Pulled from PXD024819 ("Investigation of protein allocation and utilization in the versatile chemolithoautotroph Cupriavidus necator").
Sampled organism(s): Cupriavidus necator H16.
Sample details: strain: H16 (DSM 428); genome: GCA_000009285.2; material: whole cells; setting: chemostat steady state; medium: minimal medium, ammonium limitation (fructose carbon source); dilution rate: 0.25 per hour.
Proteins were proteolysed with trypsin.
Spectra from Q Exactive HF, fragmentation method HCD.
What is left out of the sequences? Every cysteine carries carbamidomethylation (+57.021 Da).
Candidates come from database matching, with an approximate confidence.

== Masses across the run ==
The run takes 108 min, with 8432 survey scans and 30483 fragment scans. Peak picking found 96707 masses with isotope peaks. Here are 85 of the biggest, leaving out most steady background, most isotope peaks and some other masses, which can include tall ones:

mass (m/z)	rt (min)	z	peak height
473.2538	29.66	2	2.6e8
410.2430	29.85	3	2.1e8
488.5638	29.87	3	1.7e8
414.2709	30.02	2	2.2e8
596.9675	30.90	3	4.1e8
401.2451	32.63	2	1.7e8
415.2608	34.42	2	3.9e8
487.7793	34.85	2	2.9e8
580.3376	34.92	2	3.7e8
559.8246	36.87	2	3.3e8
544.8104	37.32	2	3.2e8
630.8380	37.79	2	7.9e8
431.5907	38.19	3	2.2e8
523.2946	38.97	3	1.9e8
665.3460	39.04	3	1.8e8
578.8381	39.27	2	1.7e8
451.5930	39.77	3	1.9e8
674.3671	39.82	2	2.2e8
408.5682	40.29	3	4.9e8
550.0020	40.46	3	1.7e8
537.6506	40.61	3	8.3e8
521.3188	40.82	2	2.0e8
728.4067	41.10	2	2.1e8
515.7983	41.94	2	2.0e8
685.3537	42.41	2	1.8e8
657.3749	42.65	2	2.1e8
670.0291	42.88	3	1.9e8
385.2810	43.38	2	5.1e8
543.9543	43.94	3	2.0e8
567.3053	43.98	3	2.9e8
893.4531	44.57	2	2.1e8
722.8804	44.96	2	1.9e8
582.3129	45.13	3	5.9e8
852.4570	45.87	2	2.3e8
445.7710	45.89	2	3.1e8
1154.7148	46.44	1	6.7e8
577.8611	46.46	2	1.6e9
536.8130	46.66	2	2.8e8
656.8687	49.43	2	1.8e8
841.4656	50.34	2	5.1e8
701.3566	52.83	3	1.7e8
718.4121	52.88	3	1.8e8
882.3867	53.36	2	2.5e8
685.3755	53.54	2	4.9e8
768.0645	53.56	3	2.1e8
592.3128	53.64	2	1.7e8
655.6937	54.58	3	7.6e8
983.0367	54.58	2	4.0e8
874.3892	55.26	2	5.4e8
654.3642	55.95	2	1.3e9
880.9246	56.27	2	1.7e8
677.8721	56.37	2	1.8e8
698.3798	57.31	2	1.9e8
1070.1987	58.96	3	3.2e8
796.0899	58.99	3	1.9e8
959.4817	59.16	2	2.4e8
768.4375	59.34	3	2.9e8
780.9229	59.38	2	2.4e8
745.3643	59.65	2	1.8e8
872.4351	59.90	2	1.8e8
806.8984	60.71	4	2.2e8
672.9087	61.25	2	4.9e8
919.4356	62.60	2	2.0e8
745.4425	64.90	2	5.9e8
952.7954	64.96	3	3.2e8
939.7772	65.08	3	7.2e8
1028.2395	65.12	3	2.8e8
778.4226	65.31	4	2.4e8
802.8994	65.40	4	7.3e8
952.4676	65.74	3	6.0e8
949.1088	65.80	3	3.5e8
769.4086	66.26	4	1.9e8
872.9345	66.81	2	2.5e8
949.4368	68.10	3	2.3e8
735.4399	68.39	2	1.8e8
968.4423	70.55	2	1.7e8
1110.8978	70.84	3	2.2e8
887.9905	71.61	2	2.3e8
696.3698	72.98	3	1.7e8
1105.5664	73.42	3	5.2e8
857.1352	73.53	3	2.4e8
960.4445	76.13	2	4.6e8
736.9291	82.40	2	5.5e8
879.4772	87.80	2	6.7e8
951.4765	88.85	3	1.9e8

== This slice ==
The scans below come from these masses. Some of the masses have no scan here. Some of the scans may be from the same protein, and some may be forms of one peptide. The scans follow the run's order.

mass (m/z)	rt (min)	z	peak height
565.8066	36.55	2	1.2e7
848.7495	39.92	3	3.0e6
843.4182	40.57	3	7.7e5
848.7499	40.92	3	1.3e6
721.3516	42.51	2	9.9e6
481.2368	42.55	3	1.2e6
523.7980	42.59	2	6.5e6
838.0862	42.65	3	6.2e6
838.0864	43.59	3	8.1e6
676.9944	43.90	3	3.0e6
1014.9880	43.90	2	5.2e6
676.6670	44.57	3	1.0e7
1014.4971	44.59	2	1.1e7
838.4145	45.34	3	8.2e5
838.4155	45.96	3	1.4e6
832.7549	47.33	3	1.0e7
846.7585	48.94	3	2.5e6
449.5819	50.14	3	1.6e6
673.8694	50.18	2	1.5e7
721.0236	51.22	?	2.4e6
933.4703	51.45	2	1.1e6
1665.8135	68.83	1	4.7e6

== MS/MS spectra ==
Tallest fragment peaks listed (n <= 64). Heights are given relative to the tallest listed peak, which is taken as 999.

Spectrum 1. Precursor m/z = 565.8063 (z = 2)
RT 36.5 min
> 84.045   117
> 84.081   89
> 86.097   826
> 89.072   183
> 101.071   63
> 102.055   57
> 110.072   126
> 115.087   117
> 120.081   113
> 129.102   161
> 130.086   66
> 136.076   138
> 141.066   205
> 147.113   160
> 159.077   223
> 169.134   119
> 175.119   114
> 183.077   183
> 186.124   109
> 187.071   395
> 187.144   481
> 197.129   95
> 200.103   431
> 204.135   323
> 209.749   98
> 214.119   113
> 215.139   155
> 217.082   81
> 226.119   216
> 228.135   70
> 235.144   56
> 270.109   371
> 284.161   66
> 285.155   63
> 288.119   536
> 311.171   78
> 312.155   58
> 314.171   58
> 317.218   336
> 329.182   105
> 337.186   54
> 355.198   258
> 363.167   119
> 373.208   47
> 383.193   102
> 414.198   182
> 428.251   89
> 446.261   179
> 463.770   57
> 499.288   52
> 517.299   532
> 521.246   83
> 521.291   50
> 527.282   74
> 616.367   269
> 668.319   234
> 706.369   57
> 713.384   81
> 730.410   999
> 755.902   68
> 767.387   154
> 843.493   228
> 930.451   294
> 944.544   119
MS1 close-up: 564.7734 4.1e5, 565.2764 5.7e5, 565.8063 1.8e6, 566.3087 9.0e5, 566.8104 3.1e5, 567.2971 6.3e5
Proposed sequence: ADTINVAELGK, 99%
Source protein: ABC-type transporter, periplasmic component: FeTfamily (H16_A0759, Q0KDL4)
Identified fragments:
ion	m/z
imm. E-H2O	84.045
imm. K-NH3	84.081
imm. L/I	86.097
imm. E	102.055
y1-H2O	129.102
y1-NH3	130.086
y1	147.113
a2	159.077
y2-H2O	186.124
b2	187.071
TI-CO internal	187.144
TI-H2O internal	197.129
y2	204.135
NV internal	214.119
TI internal	215.139
DT internal	217.082
IN internal	228.135
b3-H2O	270.109
NVA internal	285.155
b3	288.119
TIN-H2O internal	311.171
AEL internal	314.171
y3	317.218
TIN internal	329.182
b4-H2O	383.193
NVAE internal	414.198
y4-H2O	428.251
y4	446.261
y9-H2O^2+	463.770
y5-H2O	499.288
y5	517.299
y6	616.367
b7-NH3	668.319
y7-NH3	713.384
y7	730.410
y8	843.493
y9	944.544

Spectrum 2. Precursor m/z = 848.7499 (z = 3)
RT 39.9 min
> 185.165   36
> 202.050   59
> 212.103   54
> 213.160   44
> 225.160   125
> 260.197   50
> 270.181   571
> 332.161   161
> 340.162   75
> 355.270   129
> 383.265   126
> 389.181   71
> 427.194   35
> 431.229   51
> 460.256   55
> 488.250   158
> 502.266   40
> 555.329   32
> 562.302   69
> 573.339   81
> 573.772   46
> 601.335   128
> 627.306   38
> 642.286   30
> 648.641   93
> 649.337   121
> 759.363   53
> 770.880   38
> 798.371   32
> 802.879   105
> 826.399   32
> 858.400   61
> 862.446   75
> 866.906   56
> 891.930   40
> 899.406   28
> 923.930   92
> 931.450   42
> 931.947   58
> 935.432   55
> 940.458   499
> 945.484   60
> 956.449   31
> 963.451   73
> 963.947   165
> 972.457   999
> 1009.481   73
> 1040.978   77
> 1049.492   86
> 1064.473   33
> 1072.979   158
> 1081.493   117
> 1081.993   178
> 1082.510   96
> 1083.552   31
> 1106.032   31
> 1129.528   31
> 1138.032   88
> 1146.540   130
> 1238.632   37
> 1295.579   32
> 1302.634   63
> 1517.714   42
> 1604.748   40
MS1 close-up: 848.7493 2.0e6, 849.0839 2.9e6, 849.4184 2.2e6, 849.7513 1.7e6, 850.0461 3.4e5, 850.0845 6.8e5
Proposed sequence: LGVLW[+31.9898]PNQSSQGVHM[+15.9949]NVSGGGMLK, 90%
Source protein: ABC-type transporter, periplasmic component: FeTfamily (H16_A0759, Q0KDL4)
Identified fragments:
ion	m/z
VL-CO internal	185.165
PN internal	212.103
VL internal	213.160
y2	260.197
b3	270.181
LW[+31.9898] internal	332.161
PNQ internal	340.162
a4	355.270
b4	383.265
PNQS internal	427.194
y4-NH3	431.229
y5-NH3	488.250
y6	562.302
a5	573.339
y11^2+	573.772
b5	601.335
PNQSSQ internal	642.286
y7	649.337
y15^2+	759.363
y16-CH4SO^2+	770.880
y16^2+	802.879
y17-NH3^2+	858.400
y9	862.446
y17^2+	866.906
y18-CH4SO^2+	891.930
y18^2+	923.930
y19-CH4SO^2+	940.458
y10-CH4SO	945.484
y19-H2O^2+	963.451
y19-NH3^2+	963.947
y19^2+	972.457
y10	1009.481
y20-CH4SO^2+	1049.492
y20-NH3^2+	1072.979
y20^2+	1081.493
y20^2+ isotope	1081.993
y21-CH4SO^2+	1106.032
y21^2+	1138.032
y11	1146.540
y13-CH4SO	1238.632
y13	1302.634
y15	1517.714
y16	1604.748

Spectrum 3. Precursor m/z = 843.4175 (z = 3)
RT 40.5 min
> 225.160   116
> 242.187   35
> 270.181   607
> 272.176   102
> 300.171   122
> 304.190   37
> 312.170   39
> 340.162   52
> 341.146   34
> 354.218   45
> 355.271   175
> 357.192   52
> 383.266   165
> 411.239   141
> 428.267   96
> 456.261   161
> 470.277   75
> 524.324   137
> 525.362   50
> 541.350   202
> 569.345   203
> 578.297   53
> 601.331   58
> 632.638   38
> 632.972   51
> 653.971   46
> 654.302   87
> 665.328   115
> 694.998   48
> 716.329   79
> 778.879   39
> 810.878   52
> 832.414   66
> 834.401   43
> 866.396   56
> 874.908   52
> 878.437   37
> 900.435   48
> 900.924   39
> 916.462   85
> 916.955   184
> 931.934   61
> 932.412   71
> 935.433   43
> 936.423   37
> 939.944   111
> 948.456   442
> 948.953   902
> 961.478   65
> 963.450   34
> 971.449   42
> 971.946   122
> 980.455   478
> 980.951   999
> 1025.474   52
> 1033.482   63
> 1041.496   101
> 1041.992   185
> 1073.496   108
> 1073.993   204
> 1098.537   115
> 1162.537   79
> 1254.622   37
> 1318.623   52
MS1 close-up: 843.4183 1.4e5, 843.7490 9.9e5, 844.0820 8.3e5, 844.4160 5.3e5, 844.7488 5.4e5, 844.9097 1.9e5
Compared with scan 2, this peptide measures about 16.00 Da lighter. Recurring here: scan 2's b3 and b4. Moved by the same mass, divided by the ion's charge: scan 2's y20^2+ to 1073.496.
Proposed sequence: LGVLWPNQSSQGVHM[+15.9949]NVSGGGM[+15.9949]LK, 99%
Source protein: ABC-type transporter, periplasmic component: FeTfamily (H16_A0759, Q0KDL4)
Identified fragments:
ion	m/z
a3	242.187
b3	270.181
PNQ internal	340.162
a4	355.271
b4	383.266
GVLW internal	456.261
a5	541.350
b5	569.345
y6	578.297
y7-CH4SO	601.331
y7	665.328
y16-CH4SO^2+	778.879
y16^2+	810.878
y17-NH3^2+	866.396
y17^2+	874.908
y9	878.437
y18^2+	931.934
y19-CH4SO^2+	948.456
y19-CH4SO^2+ isotope	948.953
y10-CH4SO	961.478
y19-H2O^2+	971.449
y19-NH3^2+	971.946
y19^2+	980.455
y19^2+ isotope	980.951
y10	1025.474
y20-CH4SO^2+	1041.496
y20-CH4SO^2+ isotope	1041.992
y20^2+	1073.496
y20^2+ isotope	1073.993
y11-CH4SO	1098.537
y11	1162.537
y13-CH4SO	1254.622
y13	1318.623

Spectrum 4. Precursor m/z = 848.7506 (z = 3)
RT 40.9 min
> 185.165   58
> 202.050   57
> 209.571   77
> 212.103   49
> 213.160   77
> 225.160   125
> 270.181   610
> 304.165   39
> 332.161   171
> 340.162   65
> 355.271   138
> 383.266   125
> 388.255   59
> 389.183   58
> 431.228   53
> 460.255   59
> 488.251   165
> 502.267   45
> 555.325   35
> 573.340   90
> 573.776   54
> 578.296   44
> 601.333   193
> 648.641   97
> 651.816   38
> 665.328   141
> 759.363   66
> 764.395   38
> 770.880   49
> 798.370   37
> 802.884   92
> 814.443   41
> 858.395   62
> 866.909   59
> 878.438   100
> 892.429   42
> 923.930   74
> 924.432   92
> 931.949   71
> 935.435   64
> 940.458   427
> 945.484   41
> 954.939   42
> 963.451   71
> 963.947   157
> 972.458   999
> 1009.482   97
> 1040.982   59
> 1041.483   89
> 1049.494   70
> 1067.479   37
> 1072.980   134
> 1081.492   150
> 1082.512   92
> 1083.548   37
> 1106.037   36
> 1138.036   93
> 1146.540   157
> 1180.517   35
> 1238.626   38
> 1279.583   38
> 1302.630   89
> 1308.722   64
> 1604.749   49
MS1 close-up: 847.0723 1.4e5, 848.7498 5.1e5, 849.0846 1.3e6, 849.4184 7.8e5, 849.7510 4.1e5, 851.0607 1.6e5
The same precursor as scan 2. A modification may sit on another residue here, which would move the fragments between the two sites. Shared peaks include scan 2's y15^2+, y16, y16^2+, y17^2+, y18^2+, y19^2+, y20^2+ and y21^2+.
Proposed sequence: LGVLW[+31.9898]PNQSSQGVHMNVSGGGM[+15.9949]LK, 90%
Source protein: ABC-type transporter, periplasmic component: FeTfamily (H16_A0759, Q0KDL4)
Identified fragments:
ion	m/z
VL-CO internal	185.165
PN internal	212.103
VL internal	213.160
b3	270.181
LW[+31.9898]-CO internal	304.165
LW[+31.9898] internal	332.161
PNQ internal	340.162
a4	355.271
b4	383.266
VLW[+31.9898] internal	431.228
GVLW[+31.9898] internal	488.251
a5	573.340
y11^2+	573.776
y6	578.296
b5	601.333
y13^2+	651.816
y7	665.328
y15^2+	759.363
y8	764.395
y16-CH4SO^2+	770.880
y16^2+	802.884
y9-CH4SO	814.443
y17-NH3^2+	858.395
y17^2+	866.909
y9	878.438
y18^2+	923.930
y18^2+ isotope	924.432
b17-NH3^2+	931.949
b17^2+	940.458
y10-CH4SO	945.484
y19-H2O^2+	963.451
y19-NH3^2+	963.947
y19^2+	972.458
y10	1009.482
y20-CH4SO^2+	1049.494
y20-NH3^2+	1072.980
y20^2+	1081.492
y21-CH4SO^2+	1106.037
y21^2+	1138.036
y11	1146.540
y13-CH4SO	1238.626
y13	1302.630
y16	1604.749

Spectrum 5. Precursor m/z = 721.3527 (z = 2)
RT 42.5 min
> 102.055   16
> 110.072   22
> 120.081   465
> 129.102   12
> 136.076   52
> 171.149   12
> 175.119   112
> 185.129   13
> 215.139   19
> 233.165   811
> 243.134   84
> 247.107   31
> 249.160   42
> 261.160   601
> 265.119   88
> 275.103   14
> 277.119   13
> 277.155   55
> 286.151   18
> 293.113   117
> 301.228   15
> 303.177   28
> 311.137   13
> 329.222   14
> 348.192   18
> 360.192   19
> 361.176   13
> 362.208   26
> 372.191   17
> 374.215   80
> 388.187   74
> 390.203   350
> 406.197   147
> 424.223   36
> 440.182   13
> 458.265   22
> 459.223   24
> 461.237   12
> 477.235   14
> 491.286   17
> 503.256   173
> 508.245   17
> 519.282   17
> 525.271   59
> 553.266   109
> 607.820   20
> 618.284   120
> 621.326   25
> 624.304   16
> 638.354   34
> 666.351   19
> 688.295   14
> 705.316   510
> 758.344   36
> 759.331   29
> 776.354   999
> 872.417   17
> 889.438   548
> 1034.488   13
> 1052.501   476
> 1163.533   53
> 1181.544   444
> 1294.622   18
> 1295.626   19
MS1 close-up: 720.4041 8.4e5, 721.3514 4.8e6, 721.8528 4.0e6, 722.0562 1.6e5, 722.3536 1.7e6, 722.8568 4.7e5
Proposed sequence: FLEYLASDEAQR, 99%
Source protein: ABC-type transporter, periplasmic component: FeTfamily (H16_A0759, Q0KDL4)
Identified fragments:
ion	m/z
imm. E	102.055
imm. F	120.081
imm. Y	136.076
y1	175.119
LA internal	185.129
LE-CO internal	215.139
a2	233.165
LE internal	243.134
YL-CO internal	249.160
b2	261.160
EY-CO internal	265.119
EY-H2O internal	275.103
YL internal	277.155
y2-NH3	286.151
EY internal	293.113
y2	303.177
YLA internal	348.192
a3	362.208
b3-H2O	372.191
y3	374.215
LEY-H2O internal	388.187
b3	390.203
LEY internal	406.197
EYLA internal	477.235
y4	503.256
LEYL internal	519.282
a4	525.271
b4	553.266
y5	618.284
a5	638.354
b5	666.351
y6-NH3	688.295
y6	705.316
y7-H2O	758.344
y7-NH3	759.331
y7	776.354
y8-NH3	872.417
y8	889.438
y9-H2O	1034.488
y9	1052.501
y10-H2O	1163.533
y10	1181.544
y11	1294.622
y11 isotope	1295.626

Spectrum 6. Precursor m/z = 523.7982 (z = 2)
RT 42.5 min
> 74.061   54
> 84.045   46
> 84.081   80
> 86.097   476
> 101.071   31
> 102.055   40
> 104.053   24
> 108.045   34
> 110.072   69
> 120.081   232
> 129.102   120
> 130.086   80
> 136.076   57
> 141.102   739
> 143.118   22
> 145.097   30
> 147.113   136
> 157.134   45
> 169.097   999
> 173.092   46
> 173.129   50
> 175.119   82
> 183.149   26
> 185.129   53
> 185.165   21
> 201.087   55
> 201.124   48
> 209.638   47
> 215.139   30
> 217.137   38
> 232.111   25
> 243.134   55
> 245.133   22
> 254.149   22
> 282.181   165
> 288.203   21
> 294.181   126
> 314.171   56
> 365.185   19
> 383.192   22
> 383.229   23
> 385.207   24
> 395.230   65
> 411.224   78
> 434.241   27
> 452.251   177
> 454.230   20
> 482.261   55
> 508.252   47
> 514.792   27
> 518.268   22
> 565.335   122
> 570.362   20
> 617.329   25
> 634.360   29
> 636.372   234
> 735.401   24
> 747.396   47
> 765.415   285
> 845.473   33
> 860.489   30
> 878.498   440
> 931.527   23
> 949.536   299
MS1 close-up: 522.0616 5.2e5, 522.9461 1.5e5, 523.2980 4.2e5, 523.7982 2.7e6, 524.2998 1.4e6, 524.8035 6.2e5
Proposed sequence: PALEALGTFK, 99%
Source protein: ABC-type transporter, periplasmic component: FeTfamily (H16_A0759, Q0KDL4)
Identified fragments:
ion	m/z
imm. T	74.061
imm. E-H2O	84.045
imm. K-NH3	84.081
imm. L/I	86.097
imm. E	102.055
imm. F	120.081
y1-H2O	129.102
y1-NH3	130.086
a2	141.102
y1	147.113
AL-CO internal	157.134
b2	169.097
EA-CO internal	173.092
AL internal	185.129
EA internal	201.087
LE-CO internal	215.139
LE internal	243.134
b3	282.181
y2	294.181
ALE internal	314.171
a4	383.229
ALEA internal	385.207
y3	395.230
b4	411.224
y4-H2O	434.241
y4	452.251
b5	482.261
precursor-H2O^2+	514.792
y5	565.335
b7-H2O	634.360
y6	636.372
b8-H2O	735.401
y7	765.415
y8-H2O	860.489
y8	878.498
y9-H2O	931.527
y9	949.536

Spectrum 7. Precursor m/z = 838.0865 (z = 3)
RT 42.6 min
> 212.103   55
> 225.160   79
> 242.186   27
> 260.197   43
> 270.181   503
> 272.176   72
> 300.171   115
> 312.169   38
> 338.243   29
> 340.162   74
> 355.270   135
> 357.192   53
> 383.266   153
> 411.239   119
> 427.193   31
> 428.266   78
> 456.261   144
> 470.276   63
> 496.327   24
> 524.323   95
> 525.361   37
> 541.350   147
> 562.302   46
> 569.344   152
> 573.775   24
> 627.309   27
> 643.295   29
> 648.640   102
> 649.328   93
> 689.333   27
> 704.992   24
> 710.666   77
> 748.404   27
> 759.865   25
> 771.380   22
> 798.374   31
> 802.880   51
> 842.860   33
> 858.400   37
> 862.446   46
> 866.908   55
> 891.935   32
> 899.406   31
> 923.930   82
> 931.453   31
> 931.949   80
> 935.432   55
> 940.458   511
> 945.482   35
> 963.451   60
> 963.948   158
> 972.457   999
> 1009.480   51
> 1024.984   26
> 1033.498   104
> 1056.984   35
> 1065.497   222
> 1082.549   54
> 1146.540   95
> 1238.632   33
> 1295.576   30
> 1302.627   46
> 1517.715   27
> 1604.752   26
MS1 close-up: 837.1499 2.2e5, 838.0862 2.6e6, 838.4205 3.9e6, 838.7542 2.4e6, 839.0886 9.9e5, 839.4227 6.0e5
Relative to scan 3, the neutral mass is about 15.99 Da lighter. Recurring here: that scan's b3, b4 and b5. Shifted by that mass: scan 3's y6 to 562.302, y7 to 649.328, y9 to 862.446, y10 to 1009.480, y11 to 1146.540.
Proposed sequence: LGVLWPNQSSQGVHM[+15.9949]NVSGGGMLK, 99%
Source protein: ABC-type transporter, periplasmic component: FeTfamily (H16_A0759, Q0KDL4)
Identified fragments:
ion	m/z
PN internal	212.103
a3	242.186
y2	260.197
b3	270.181
LW-CO internal	272.176
LW internal	300.171
PNQ internal	340.162
a4	355.270
b4	383.266
PNQS internal	427.193
GVLW internal	456.261
a5	541.350
y6	562.302
b5	569.344
y11^2+	573.775
y7	649.328
y8	748.404
y16^2+	802.880
y17-NH3^2+	858.400
y9	862.446
y17^2+	866.908
y18-CH4SO^2+	891.935
y18^2+	923.930
y19-CH4SO^2+	940.458
y10-CH4SO	945.482
y19-H2O^2+	963.451
y19-NH3^2+	963.948
y19^2+	972.457
y10	1009.480
y20-CH4SO^2+	1033.498
y20-NH3^2+	1056.984
y20^2+	1065.497
y11	1146.540
y13-CH4SO	1238.632
y13	1302.627
y15	1517.715
y16	1604.752

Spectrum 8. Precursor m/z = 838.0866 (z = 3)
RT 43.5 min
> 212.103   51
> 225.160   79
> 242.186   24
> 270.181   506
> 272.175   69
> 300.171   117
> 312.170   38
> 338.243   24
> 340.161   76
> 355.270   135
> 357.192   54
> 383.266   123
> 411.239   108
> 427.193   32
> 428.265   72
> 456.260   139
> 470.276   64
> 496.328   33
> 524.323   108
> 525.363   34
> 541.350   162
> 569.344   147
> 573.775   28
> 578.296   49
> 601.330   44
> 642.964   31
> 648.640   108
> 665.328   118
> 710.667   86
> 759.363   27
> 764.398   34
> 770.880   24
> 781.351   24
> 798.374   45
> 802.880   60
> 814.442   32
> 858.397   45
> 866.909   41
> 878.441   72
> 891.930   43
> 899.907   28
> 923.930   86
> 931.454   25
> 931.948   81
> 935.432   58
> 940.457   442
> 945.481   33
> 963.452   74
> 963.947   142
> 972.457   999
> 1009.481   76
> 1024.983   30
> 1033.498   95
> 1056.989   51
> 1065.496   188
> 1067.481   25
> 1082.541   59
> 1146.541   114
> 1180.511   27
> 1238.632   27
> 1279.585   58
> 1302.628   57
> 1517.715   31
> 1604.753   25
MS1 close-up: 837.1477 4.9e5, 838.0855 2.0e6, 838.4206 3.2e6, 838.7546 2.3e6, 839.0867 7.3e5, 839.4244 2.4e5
Same precursor as scan 7. A modification may sit on another residue here, which would move the fragments between the two sites. The peaks in common include scan 7's y13, y15, y16, y16^2+, y17^2+, y18^2+, y19^2+ and y20^2+.
Proposed sequence: LGVLWPNQSSQGVHMNVSGGGM[+15.9949]LK, 99%
Source protein: ABC-type transporter, periplasmic component: FeTfamily (H16_A0759, Q0KDL4)
Identified fragments:
ion	m/z
PN internal	212.103
a3	242.186
b3	270.181
LW-CO internal	272.175
LW internal	300.171
PNQ internal	340.161
a4	355.270
b4	383.266
PNQS internal	427.193
GVLW internal	456.260
a5	541.350
b5	569.344
y11^2+	573.775
y6	578.296
y7-CH4SO	601.330
y7	665.328
y15^2+	759.363
y8	764.398
y16-CH4SO^2+	770.880
y16^2+	802.880
y9-CH4SO	814.442
y17-NH3^2+	858.397
y17^2+	866.909
y9	878.441
y18-CH4SO^2+	891.930
y18^2+	923.930
y19-CH4SO^2+	940.457
y10-CH4SO	945.481
y19-H2O^2+	963.452
y19-NH3^2+	963.947
y19^2+	972.457
y10	1009.481
y20-CH4SO^2+	1033.498
y20-NH3^2+	1056.989
y20^2+	1065.496
y11-CH4SO	1082.541
y11	1146.541
y13-CH4SO	1238.632
y13	1302.628
y15	1517.715
y16	1604.753

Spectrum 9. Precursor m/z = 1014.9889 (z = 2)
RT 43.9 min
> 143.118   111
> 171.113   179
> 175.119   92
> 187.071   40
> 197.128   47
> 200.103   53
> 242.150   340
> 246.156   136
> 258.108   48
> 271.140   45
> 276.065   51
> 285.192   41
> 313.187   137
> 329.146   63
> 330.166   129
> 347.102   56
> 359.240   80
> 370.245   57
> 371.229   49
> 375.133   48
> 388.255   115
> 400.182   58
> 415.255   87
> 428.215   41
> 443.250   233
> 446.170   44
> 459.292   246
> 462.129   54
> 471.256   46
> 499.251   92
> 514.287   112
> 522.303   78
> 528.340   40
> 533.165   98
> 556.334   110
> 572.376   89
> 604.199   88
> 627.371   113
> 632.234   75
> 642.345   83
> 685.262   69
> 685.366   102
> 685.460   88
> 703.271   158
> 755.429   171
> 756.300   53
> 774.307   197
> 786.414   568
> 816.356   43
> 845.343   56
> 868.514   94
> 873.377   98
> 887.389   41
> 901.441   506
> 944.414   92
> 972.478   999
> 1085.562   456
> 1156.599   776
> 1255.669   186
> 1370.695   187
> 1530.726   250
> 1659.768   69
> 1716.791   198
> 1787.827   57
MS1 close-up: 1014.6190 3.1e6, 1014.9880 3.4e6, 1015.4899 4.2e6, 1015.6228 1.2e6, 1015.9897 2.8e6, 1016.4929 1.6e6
Proposed sequence: AVAAGECDVAIAN[+0.9840]TYYIAR, 99%
Source protein: ABC-type transporter, periplasmic component: FeTfamily (H16_A0759, Q0KDL4)
Identified fragments:
ion	m/z
a2	143.118
b2	171.113
y1	175.119
GE internal	187.071
AAG internal	200.103
b3	242.150
y2	246.156
AGE internal	258.108
CD internal	276.065
a4	285.192
b4	313.187
AAGE internal	329.146
GEC internal	347.102
y3	359.240
CDV internal	375.133
CDVA internal	446.170
GECD internal	462.129
a6	471.256
b6	499.251
y4	522.303
y5	685.366
b8-H2O	756.300
b8	774.307
y6	786.414
b9	873.377
y7	901.441
b10	944.414
y8	972.478
y9	1085.562
y10	1156.599
y11	1255.669
y12	1370.695
y13	1530.726
y14	1659.768
y15	1716.791
y16	1787.827

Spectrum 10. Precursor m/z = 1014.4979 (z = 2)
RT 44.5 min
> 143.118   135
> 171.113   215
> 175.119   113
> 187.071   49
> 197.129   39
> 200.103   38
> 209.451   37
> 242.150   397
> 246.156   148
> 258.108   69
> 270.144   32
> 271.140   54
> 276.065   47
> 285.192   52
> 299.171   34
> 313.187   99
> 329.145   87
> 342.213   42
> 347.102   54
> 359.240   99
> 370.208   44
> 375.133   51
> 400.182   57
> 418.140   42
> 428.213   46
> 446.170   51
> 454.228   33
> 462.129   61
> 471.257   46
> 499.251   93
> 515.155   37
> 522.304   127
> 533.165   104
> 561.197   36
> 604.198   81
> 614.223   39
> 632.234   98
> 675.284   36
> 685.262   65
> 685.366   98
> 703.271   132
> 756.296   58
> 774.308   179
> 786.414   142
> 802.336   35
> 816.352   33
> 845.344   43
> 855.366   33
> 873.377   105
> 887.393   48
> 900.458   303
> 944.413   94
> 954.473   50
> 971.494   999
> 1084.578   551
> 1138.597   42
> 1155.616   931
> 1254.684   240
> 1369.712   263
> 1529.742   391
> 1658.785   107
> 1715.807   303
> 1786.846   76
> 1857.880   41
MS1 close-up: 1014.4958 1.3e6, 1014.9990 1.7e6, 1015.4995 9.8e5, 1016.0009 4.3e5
Compared with scan 9, this peptide measures about 0.98 Da lighter. The peaks in common include scan 9's b9, b10, y1, y2, y3, y4, y5 and y6. Moved by the same mass: scan 9's y7 to 900.458, y8 to 971.494, y9 to 1084.578, y10 to 1155.616, y11 to 1254.684.
Proposed sequence: AVAAGECDVAIANTYYIAR, 99%
Source protein: ABC-type transporter, periplasmic component: FeTfamily (H16_A0759, Q0KDL4)
Identified fragments:
ion	m/z
a2	143.118
b2	171.113
y1	175.119
GE internal	187.071
AAG internal	200.103
b3	242.150
y2	246.156
AGE internal	258.108
CD internal	276.065
a4	285.192
IAN internal	299.171
b4	313.187
AAGE internal	329.145
y3-NH3	342.213
GEC internal	347.102
y3	359.240
b5	370.208
CDV internal	375.133
AGEC internal	418.140
CDVA internal	446.170
GECD internal	462.129
a6	471.257
b6	499.251
y4	522.304
y5	685.366
b8-H2O	756.296
b8	774.308
y6	786.414
b9-H2O	855.366
b9	873.377
y7	900.458
b10	944.413
y8-NH3	954.473
y8	971.494
y9	1084.578
y10-NH3	1138.597
y10	1155.616
y11	1254.684
y12	1369.712
y13	1529.742
y14	1658.785
y15	1715.807
y16	1786.846
y17	1857.880

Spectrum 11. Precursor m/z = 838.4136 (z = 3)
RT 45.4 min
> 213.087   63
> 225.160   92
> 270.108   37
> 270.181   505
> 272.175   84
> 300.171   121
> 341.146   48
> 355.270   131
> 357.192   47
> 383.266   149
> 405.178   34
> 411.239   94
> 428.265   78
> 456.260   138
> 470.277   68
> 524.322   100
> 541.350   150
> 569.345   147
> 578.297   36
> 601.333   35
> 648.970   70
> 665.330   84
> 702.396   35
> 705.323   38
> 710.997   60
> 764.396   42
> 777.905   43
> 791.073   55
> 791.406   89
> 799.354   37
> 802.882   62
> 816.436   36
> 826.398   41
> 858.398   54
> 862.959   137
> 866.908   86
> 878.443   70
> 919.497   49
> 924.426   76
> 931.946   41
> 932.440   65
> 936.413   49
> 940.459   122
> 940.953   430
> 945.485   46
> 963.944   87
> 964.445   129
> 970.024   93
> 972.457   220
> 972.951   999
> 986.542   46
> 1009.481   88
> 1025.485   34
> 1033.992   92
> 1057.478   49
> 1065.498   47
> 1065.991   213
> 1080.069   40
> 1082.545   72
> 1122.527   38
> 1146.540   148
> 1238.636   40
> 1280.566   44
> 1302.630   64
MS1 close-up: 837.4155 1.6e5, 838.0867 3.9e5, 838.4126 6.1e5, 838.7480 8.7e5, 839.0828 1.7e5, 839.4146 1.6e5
Relative to scan 8, the neutral mass is about 0.98 Da heavier. Recurring here: scan 8's y7, y8, y9, y10, y11, y13, y16^2+ and y17^2+. Shifted by that mass, divided by the ion's charge: scan 8's y18^2+ to 924.426, y19^2+ to 972.951, y20^2+ to 1065.991.
Proposed sequence: LGVLWPN[+0.9840]QSSQGVHMNVSGGGM[+15.9949]LK, 98%
Source protein: ABC-type transporter, periplasmic component: FeTfamily (H16_A0759, Q0KDL4)
Identified fragments:
ion	m/z
PN[+0.9840] internal	213.087
b3	270.181
LW-CO internal	272.175
LW internal	300.171
PN[+0.9840]Q internal	341.146
a4	355.270
b4	383.266
GVLW internal	456.260
a5	541.350
b5	569.345
y6	578.297
y7-CH4SO	601.333
y7	665.330
y8	764.396
y16^2+	802.882
y17-NH3^2+	858.398
y17^2+	866.908
y9	878.443
y18^2+	924.426
y19-CH4SO^2+	940.953
y10-CH4SO	945.485
y19-H2O^2+	963.944
y19-NH3^2+	964.445
y19^2+	972.951
y10	1009.481
b20^2+	1025.485
y20-CH4SO^2+	1033.992
y20-NH3^2+	1057.478
y20^2+	1065.991
y11-CH4SO	1082.545
y21^2+	1122.527
y11	1146.540
y13-CH4SO	1238.636
y13	1302.630

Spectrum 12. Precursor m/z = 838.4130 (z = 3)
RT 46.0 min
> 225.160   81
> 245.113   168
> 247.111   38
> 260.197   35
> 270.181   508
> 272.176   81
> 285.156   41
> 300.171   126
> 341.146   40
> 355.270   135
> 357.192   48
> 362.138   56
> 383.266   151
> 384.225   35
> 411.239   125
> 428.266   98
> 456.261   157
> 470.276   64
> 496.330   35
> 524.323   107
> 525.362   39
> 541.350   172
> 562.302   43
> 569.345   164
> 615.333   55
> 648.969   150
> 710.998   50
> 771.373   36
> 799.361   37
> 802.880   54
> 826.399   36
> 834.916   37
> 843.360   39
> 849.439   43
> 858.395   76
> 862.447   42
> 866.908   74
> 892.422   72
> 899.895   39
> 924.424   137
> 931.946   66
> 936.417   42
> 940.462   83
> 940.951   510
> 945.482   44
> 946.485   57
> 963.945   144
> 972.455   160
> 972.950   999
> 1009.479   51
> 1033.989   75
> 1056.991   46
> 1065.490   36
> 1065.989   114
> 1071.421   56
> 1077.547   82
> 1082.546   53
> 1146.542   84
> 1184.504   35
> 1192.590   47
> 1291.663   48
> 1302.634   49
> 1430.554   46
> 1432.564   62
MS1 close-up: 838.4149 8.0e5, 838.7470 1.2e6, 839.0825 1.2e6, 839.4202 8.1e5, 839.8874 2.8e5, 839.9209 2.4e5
Same precursor as scan 11. A modification may sit on another residue here, which would move the fragments between the two sites. Shared peaks include scan 11's y10, y11, y13, y16^2+, y17^2+, y18^2+, y19^2+ and y20^2+.
Proposed sequence: LGVLWPN[+0.9840]QSSQGVHM[+15.9949]NVSGGGMLK, 98%
Source protein: ABC-type transporter, periplasmic component: FeTfamily (H16_A0759, Q0KDL4)
Identified fragments:
ion	m/z
y2	260.197
b3	270.181
LW-CO internal	272.176
QGV internal	285.156
LW internal	300.171
PN[+0.9840]Q internal	341.146
a4	355.270
b4	383.266
GVLW internal	456.261
a5	541.350
y6	562.302
b5	569.345
y16^2+	802.880
b15^2+	826.399
y17-CH4SO^2+	834.916
y17-NH3^2+	858.395
y9	862.447
y17^2+	866.908
y18-CH4SO^2+	892.422
y18^2+	924.424
y19-CH4SO^2+	940.951
y10-CH4SO	945.482
y19-H2O^2+	963.945
y19^2+	972.950
y10	1009.479
y20-CH4SO^2+	1033.989
y20-H2O^2+	1056.991
y20^2+	1065.989
y11-CH4SO	1082.546
y11	1146.542
y13	1302.634

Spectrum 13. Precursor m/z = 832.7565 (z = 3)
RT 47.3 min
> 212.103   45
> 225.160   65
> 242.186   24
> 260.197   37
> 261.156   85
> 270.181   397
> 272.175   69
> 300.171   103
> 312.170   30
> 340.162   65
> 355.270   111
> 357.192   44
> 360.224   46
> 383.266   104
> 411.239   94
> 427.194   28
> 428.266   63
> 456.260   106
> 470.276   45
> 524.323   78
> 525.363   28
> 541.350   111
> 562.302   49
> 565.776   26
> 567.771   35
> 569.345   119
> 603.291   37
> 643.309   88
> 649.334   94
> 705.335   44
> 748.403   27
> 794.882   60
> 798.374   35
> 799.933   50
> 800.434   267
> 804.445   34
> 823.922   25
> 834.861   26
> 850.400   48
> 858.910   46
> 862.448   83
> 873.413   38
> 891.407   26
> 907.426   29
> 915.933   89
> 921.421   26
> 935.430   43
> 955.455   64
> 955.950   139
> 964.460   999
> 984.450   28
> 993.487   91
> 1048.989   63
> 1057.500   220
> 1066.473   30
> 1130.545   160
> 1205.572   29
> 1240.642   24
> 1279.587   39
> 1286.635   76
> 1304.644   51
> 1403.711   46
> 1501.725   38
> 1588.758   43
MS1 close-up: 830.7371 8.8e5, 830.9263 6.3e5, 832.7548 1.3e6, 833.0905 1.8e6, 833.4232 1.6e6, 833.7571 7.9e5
Relative to scan 7, the neutral mass is about 15.99 Da lighter. The peaks in common include scan 7's b3, b4, b5, y2, y6, y7, y8 and y9. Shifted by that mass, divided by the ion's charge: that scan's y10 to 993.487, y11 to 1130.545, y11^2+ to 565.776, y13 to 1286.635, y15 to 1501.725.
Proposed sequence: LGVLWPNQSSQGVHMNVSGGGMLK, 99%
Source protein: ABC-type transporter, periplasmic component: FeTfamily (H16_A0759, Q0KDL4)
Identified fragments:
ion	m/z
PN internal	212.103
a3	242.186
y2	260.197
b3	270.181
LW-CO internal	272.175
LW internal	300.171
PNQ internal	340.162
a4	355.270
b4	383.266
PNQS internal	427.194
GVLW internal	456.260
a5	541.350
y6	562.302
y11^2+	565.776
b5	569.345
y7	649.334
y8	748.403
y16^2+	794.882
y17-NH3^2+	850.400
y17^2+	858.910
y9	862.448
y18-NH3^2+	907.426
y18^2+	915.933
y19-H2O^2+	955.455
y19-NH3^2+	955.950
y19^2+	964.460
y10	993.487
y20-NH3^2+	1048.989
y20^2+	1057.500
y11	1130.545
y13	1286.635
y15	1501.725
y16	1588.758

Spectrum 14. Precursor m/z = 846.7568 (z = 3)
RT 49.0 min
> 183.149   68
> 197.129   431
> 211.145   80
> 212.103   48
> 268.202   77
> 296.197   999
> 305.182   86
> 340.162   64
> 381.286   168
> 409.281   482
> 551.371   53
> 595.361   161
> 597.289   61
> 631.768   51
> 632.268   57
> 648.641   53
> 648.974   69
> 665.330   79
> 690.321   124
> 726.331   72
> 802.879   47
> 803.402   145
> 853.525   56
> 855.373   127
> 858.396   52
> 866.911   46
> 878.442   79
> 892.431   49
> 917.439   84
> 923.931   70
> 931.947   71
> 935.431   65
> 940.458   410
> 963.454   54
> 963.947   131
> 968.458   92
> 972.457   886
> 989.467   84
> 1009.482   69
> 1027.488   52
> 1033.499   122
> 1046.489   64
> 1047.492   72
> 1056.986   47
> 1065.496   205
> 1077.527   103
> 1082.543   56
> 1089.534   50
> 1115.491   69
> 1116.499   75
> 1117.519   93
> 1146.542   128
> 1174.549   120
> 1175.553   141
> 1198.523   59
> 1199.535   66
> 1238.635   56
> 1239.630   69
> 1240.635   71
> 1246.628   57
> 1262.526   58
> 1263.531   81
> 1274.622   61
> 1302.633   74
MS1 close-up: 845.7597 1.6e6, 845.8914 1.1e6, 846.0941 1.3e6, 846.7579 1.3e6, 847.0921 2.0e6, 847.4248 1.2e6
Relative to scan 8, this peptide measures about 26.01 Da heavier. Shared peaks include that scan's y10, y11, y13, y16^2+, y17^2+, y18^2+, y19^2+ and y20^2+. Moved by the same mass: scan 8's b3 to 296.197, b4 to 409.281, b5 to 595.361.
Proposed sequence: [+26.0157]-LGVLWPNQSSQGVHMNVSGGGM[+15.9949]LK, 90%
Source protein: ABC-type transporter, periplasmic component: FeTfamily (H16_A0759, Q0KDL4)
Identified fragments:
ion	m/z
b2	197.129
PN internal	212.103
a3	268.202
b3	296.197
PNQ internal	340.162
a4	381.286
b4	409.281
b5	595.361
y7	665.330
y16^2+	802.879
y17-NH3^2+	858.396
y17^2+	866.911
y9	878.442
y18^2+	923.931
y19-CH4SO^2+	940.458
y19-H2O^2+	963.454
y19-NH3^2+	963.947
y19^2+	972.457
y10	1009.482
y20-CH4SO^2+	1033.499
y20-NH3^2+	1056.986
y20^2+	1065.496
y11-CH4SO	1082.543
y11	1146.542
y13-CH4SO	1238.635
y13-CH4SO isotope	1239.630
y13-CH4SO 2nd isotope	1240.635
y13	1302.633

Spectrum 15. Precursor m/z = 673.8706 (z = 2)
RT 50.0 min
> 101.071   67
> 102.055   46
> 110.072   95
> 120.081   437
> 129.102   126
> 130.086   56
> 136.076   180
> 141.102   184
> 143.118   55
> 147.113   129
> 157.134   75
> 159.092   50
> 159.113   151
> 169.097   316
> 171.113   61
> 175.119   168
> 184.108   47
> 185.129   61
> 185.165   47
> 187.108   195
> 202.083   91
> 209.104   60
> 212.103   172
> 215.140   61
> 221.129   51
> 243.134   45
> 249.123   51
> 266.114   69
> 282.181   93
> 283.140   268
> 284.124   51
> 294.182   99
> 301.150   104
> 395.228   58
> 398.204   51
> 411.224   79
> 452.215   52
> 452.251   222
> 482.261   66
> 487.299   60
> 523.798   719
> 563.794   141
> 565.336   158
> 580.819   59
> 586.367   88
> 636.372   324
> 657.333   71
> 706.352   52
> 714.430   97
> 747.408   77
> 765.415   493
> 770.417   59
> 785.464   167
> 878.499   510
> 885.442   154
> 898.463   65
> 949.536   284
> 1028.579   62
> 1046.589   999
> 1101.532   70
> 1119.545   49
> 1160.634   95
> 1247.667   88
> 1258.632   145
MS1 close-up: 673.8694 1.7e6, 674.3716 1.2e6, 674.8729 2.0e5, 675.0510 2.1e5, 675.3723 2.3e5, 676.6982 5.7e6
Against scan 6, this peptide measures about 300.14 Da heavier. Recurring here: scan 6's y2, y3, y4, y5, y6, y7, y8 and y9.
Proposed sequence: VSNPALEALGTFK, 99%
Source protein: ABC-type transporter, periplasmic component: FeTfamily (H16_A0759, Q0KDL4)
Identified fragments:
ion	m/z
imm. E	102.055
imm. F	120.081
y1-H2O	129.102
y1-NH3	130.086
LG-CO internal	143.118
y1	147.113
AL-CO internal	157.134
a2	159.113
b2-H2O	169.097
LG internal	171.113
NP-CO internal	184.108
AL internal	185.129
b2	187.108
SN internal	202.083
NP internal	212.103
LE-CO internal	215.140
TF-CO internal	221.129
LE internal	243.134
TF internal	249.123
PAL internal	282.181
b3-H2O	283.140
b3-NH3	284.124
y2	294.182
b3	301.150
y3	395.228
b4	398.204
PALE internal	411.224
b5-NH3	452.215
y4	452.251
PALEA internal	482.261
y10^2+	523.798
y5	565.336
y11^2+	580.819
y6	636.372
y7-H2O	747.408
y7	765.415
y8	878.499
y9	949.536
y10-H2O	1028.579
y10	1046.589
y11	1160.634
y12	1247.667

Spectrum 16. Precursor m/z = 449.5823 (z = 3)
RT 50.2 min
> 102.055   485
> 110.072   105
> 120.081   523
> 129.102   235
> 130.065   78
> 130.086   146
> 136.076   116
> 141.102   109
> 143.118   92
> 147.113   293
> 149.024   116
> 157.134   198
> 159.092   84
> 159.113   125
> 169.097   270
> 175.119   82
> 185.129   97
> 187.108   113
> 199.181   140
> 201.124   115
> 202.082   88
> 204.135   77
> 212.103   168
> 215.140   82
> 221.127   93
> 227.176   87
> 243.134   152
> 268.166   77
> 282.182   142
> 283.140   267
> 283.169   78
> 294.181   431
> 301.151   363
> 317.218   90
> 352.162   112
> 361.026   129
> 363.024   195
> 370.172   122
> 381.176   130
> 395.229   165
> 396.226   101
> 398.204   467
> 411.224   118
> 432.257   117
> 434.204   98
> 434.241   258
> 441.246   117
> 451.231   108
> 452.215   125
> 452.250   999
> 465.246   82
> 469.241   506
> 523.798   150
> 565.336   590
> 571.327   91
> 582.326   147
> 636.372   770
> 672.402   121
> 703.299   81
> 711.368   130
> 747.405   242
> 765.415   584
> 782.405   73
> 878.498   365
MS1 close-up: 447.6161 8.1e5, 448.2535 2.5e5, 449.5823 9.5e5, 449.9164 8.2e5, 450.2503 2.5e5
The same neutral mass as scan 15, in a different charge state and at about the same time. Shared peaks include that scan's y2, y3, y4, y5, y6, y7, y8 and y10^2+.
Proposed sequence: VSNPALEALGTFK, 99%
Source protein: ABC-type transporter, periplasmic component: FeTfamily (H16_A0759, Q0KDL4)
Identified fragments:
ion	m/z
imm. E	102.055
imm. F	120.081
y1-H2O	129.102
y1-NH3	130.086
y1	147.113
AL-CO internal	157.134
a2	159.113
b2-H2O	169.097
AL internal	185.129
b2	187.108
SN internal	202.082
NP internal	212.103
LE-CO internal	215.140
LE internal	243.134
PAL internal	282.182
b3-H2O	283.140
y5^2+	283.169
y2	294.181
b3	301.151
SNPA internal	370.172
b4-NH3	381.176
y3	395.229
NPAL internal	396.226
b4	398.204
PALE internal	411.224
y4-H2O	434.241
a5	441.246
b5-H2O	451.231
b5-NH3	452.215
y4	452.250
b5	469.241
y10^2+	523.798
y5	565.336
b6	582.326
y6	636.372
b7	711.368
y7-H2O	747.405
y7	765.415
b8	782.405
y8	878.498

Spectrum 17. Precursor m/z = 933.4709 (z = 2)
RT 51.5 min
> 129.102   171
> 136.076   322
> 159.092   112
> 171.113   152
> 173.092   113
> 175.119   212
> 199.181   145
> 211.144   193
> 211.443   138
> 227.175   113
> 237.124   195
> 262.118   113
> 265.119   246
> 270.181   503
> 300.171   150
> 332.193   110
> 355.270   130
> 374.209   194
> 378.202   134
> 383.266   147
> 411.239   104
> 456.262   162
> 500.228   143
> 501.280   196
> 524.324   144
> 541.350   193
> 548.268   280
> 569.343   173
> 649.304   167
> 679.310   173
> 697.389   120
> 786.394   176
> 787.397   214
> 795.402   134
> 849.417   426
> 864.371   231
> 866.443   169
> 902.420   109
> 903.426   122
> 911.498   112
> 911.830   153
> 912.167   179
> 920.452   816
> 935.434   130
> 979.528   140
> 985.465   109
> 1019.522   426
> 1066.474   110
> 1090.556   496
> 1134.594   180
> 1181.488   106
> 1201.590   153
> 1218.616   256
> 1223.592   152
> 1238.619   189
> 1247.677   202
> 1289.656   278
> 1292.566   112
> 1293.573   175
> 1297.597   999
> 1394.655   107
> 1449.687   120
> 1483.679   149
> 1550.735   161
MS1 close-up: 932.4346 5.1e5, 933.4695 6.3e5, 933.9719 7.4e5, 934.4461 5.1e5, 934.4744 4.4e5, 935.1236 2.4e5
Relative to scan 13, this peptide measures about 630.32 Da lighter. Shared peaks include scan 13's b3, b4 and b5. Moved by the same mass, divided by the ion's charge: that scan's y11 to 500.228 (y4 here), y19^2+ to 649.304 (y12^2+ here).
Proposed sequence: LGVLWPNQSSQGVHMNV, 80%
Source protein: ABC-type transporter, periplasmic component: FeTfamily (H16_A0759, Q0KDL4), if the peptide is right
Identified fragments:
ion	m/z
imm. W	159.092
b2	171.113
b3	270.181
a4	355.270
b4	383.266
y4	500.228
a5	541.350
b5	569.343
y12^2+	649.304
y12	1297.597
y13	1483.679

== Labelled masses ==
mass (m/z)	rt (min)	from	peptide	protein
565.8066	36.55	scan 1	ADTINVAELGK	ABC-type transporter, periplasmic component: FeTfamily (Q0KDL4)
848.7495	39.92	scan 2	LGVLW[+31.9898]PNQSSQGVHM[+15.9949]NVSGGGMLK	ABC-type transporter, periplasmic component: FeTfamily (Q0KDL4)
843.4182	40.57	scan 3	LGVLWPNQSSQGVHM[+15.9949]NVSGGGM[+15.9949]LK	ABC-type transporter, periplasmic component: FeTfamily (Q0KDL4)
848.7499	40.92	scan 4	LGVLW[+31.9898]PNQSSQGVHMNVSGGGM[+15.9949]LK	ABC-type transporter, periplasmic component: FeTfamily (Q0KDL4)
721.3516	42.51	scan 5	FLEYLASDEAQR	ABC-type transporter, periplasmic component: FeTfamily (Q0KDL4)
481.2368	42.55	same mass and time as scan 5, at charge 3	FLEYLASDEAQR	ABC-type transporter, periplasmic component: FeTfamily (Q0KDL4)
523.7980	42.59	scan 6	PALEALGTFK	ABC-type transporter, periplasmic component: FeTfamily (Q0KDL4)
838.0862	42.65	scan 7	LGVLWPNQSSQGVHM[+15.9949]NVSGGGMLK	ABC-type transporter, periplasmic component: FeTfamily (Q0KDL4)
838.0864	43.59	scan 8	LGVLWPNQSSQGVHMNVSGGGM[+15.9949]LK	ABC-type transporter, periplasmic component: FeTfamily (Q0KDL4)
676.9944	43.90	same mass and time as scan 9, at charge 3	AVAAGECDVAIAN[+0.9840]TYYIAR	ABC-type transporter, periplasmic component: FeTfamily (Q0KDL4)
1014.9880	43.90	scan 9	AVAAGECDVAIAN[+0.9840]TYYIAR	ABC-type transporter, periplasmic component: FeTfamily (Q0KDL4)
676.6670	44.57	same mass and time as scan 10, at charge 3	AVAAGECDVAIANTYYIAR	ABC-type transporter, periplasmic component: FeTfamily (Q0KDL4)
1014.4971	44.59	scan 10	AVAAGECDVAIANTYYIAR	ABC-type transporter, periplasmic component: FeTfamily (Q0KDL4)
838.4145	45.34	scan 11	LGVLWPN[+0.9840]QSSQGVHMNVSGGGM[+15.9949]LK	ABC-type transporter, periplasmic component: FeTfamily (Q0KDL4)
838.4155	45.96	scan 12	LGVLWPN[+0.9840]QSSQGVHM[+15.9949]NVSGGGMLK	ABC-type transporter, periplasmic component: FeTfamily (Q0KDL4)
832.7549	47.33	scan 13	LGVLWPNQSSQGVHMNVSGGGMLK	ABC-type transporter, periplasmic component: FeTfamily (Q0KDL4)
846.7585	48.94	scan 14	[+26.0157]-LGVLWPNQSSQGVHMNVSGGGM[+15.9949]LK	ABC-type transporter, periplasmic component: FeTfamily (Q0KDL4)
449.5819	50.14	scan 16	VSNPALEALGTFK	ABC-type transporter, periplasmic component: FeTfamily (Q0KDL4)
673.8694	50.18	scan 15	VSNPALEALGTFK	ABC-type transporter, periplasmic component: FeTfamily (Q0KDL4)
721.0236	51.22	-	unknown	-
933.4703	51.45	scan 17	LGVLWPNQSSQGVHMNV (uncertain)	ABC-type transporter, periplasmic component: FeTfamily (Q0KDL4), if the peptide is right
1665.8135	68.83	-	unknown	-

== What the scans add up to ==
- Scans 1, 2, 3, 4, 5, 6, 7, 8, 9, 10, 11, 12, 13, 14, 15 and 16: 6 peptides of ABC-type transporter, periplasmic component: FeTfamily (H16_A0759, Q0KDL4). These scans cover residues 211-229, 245-268, 279-290 and 307-330 of its 345 residues. Scan 17 may belong here too.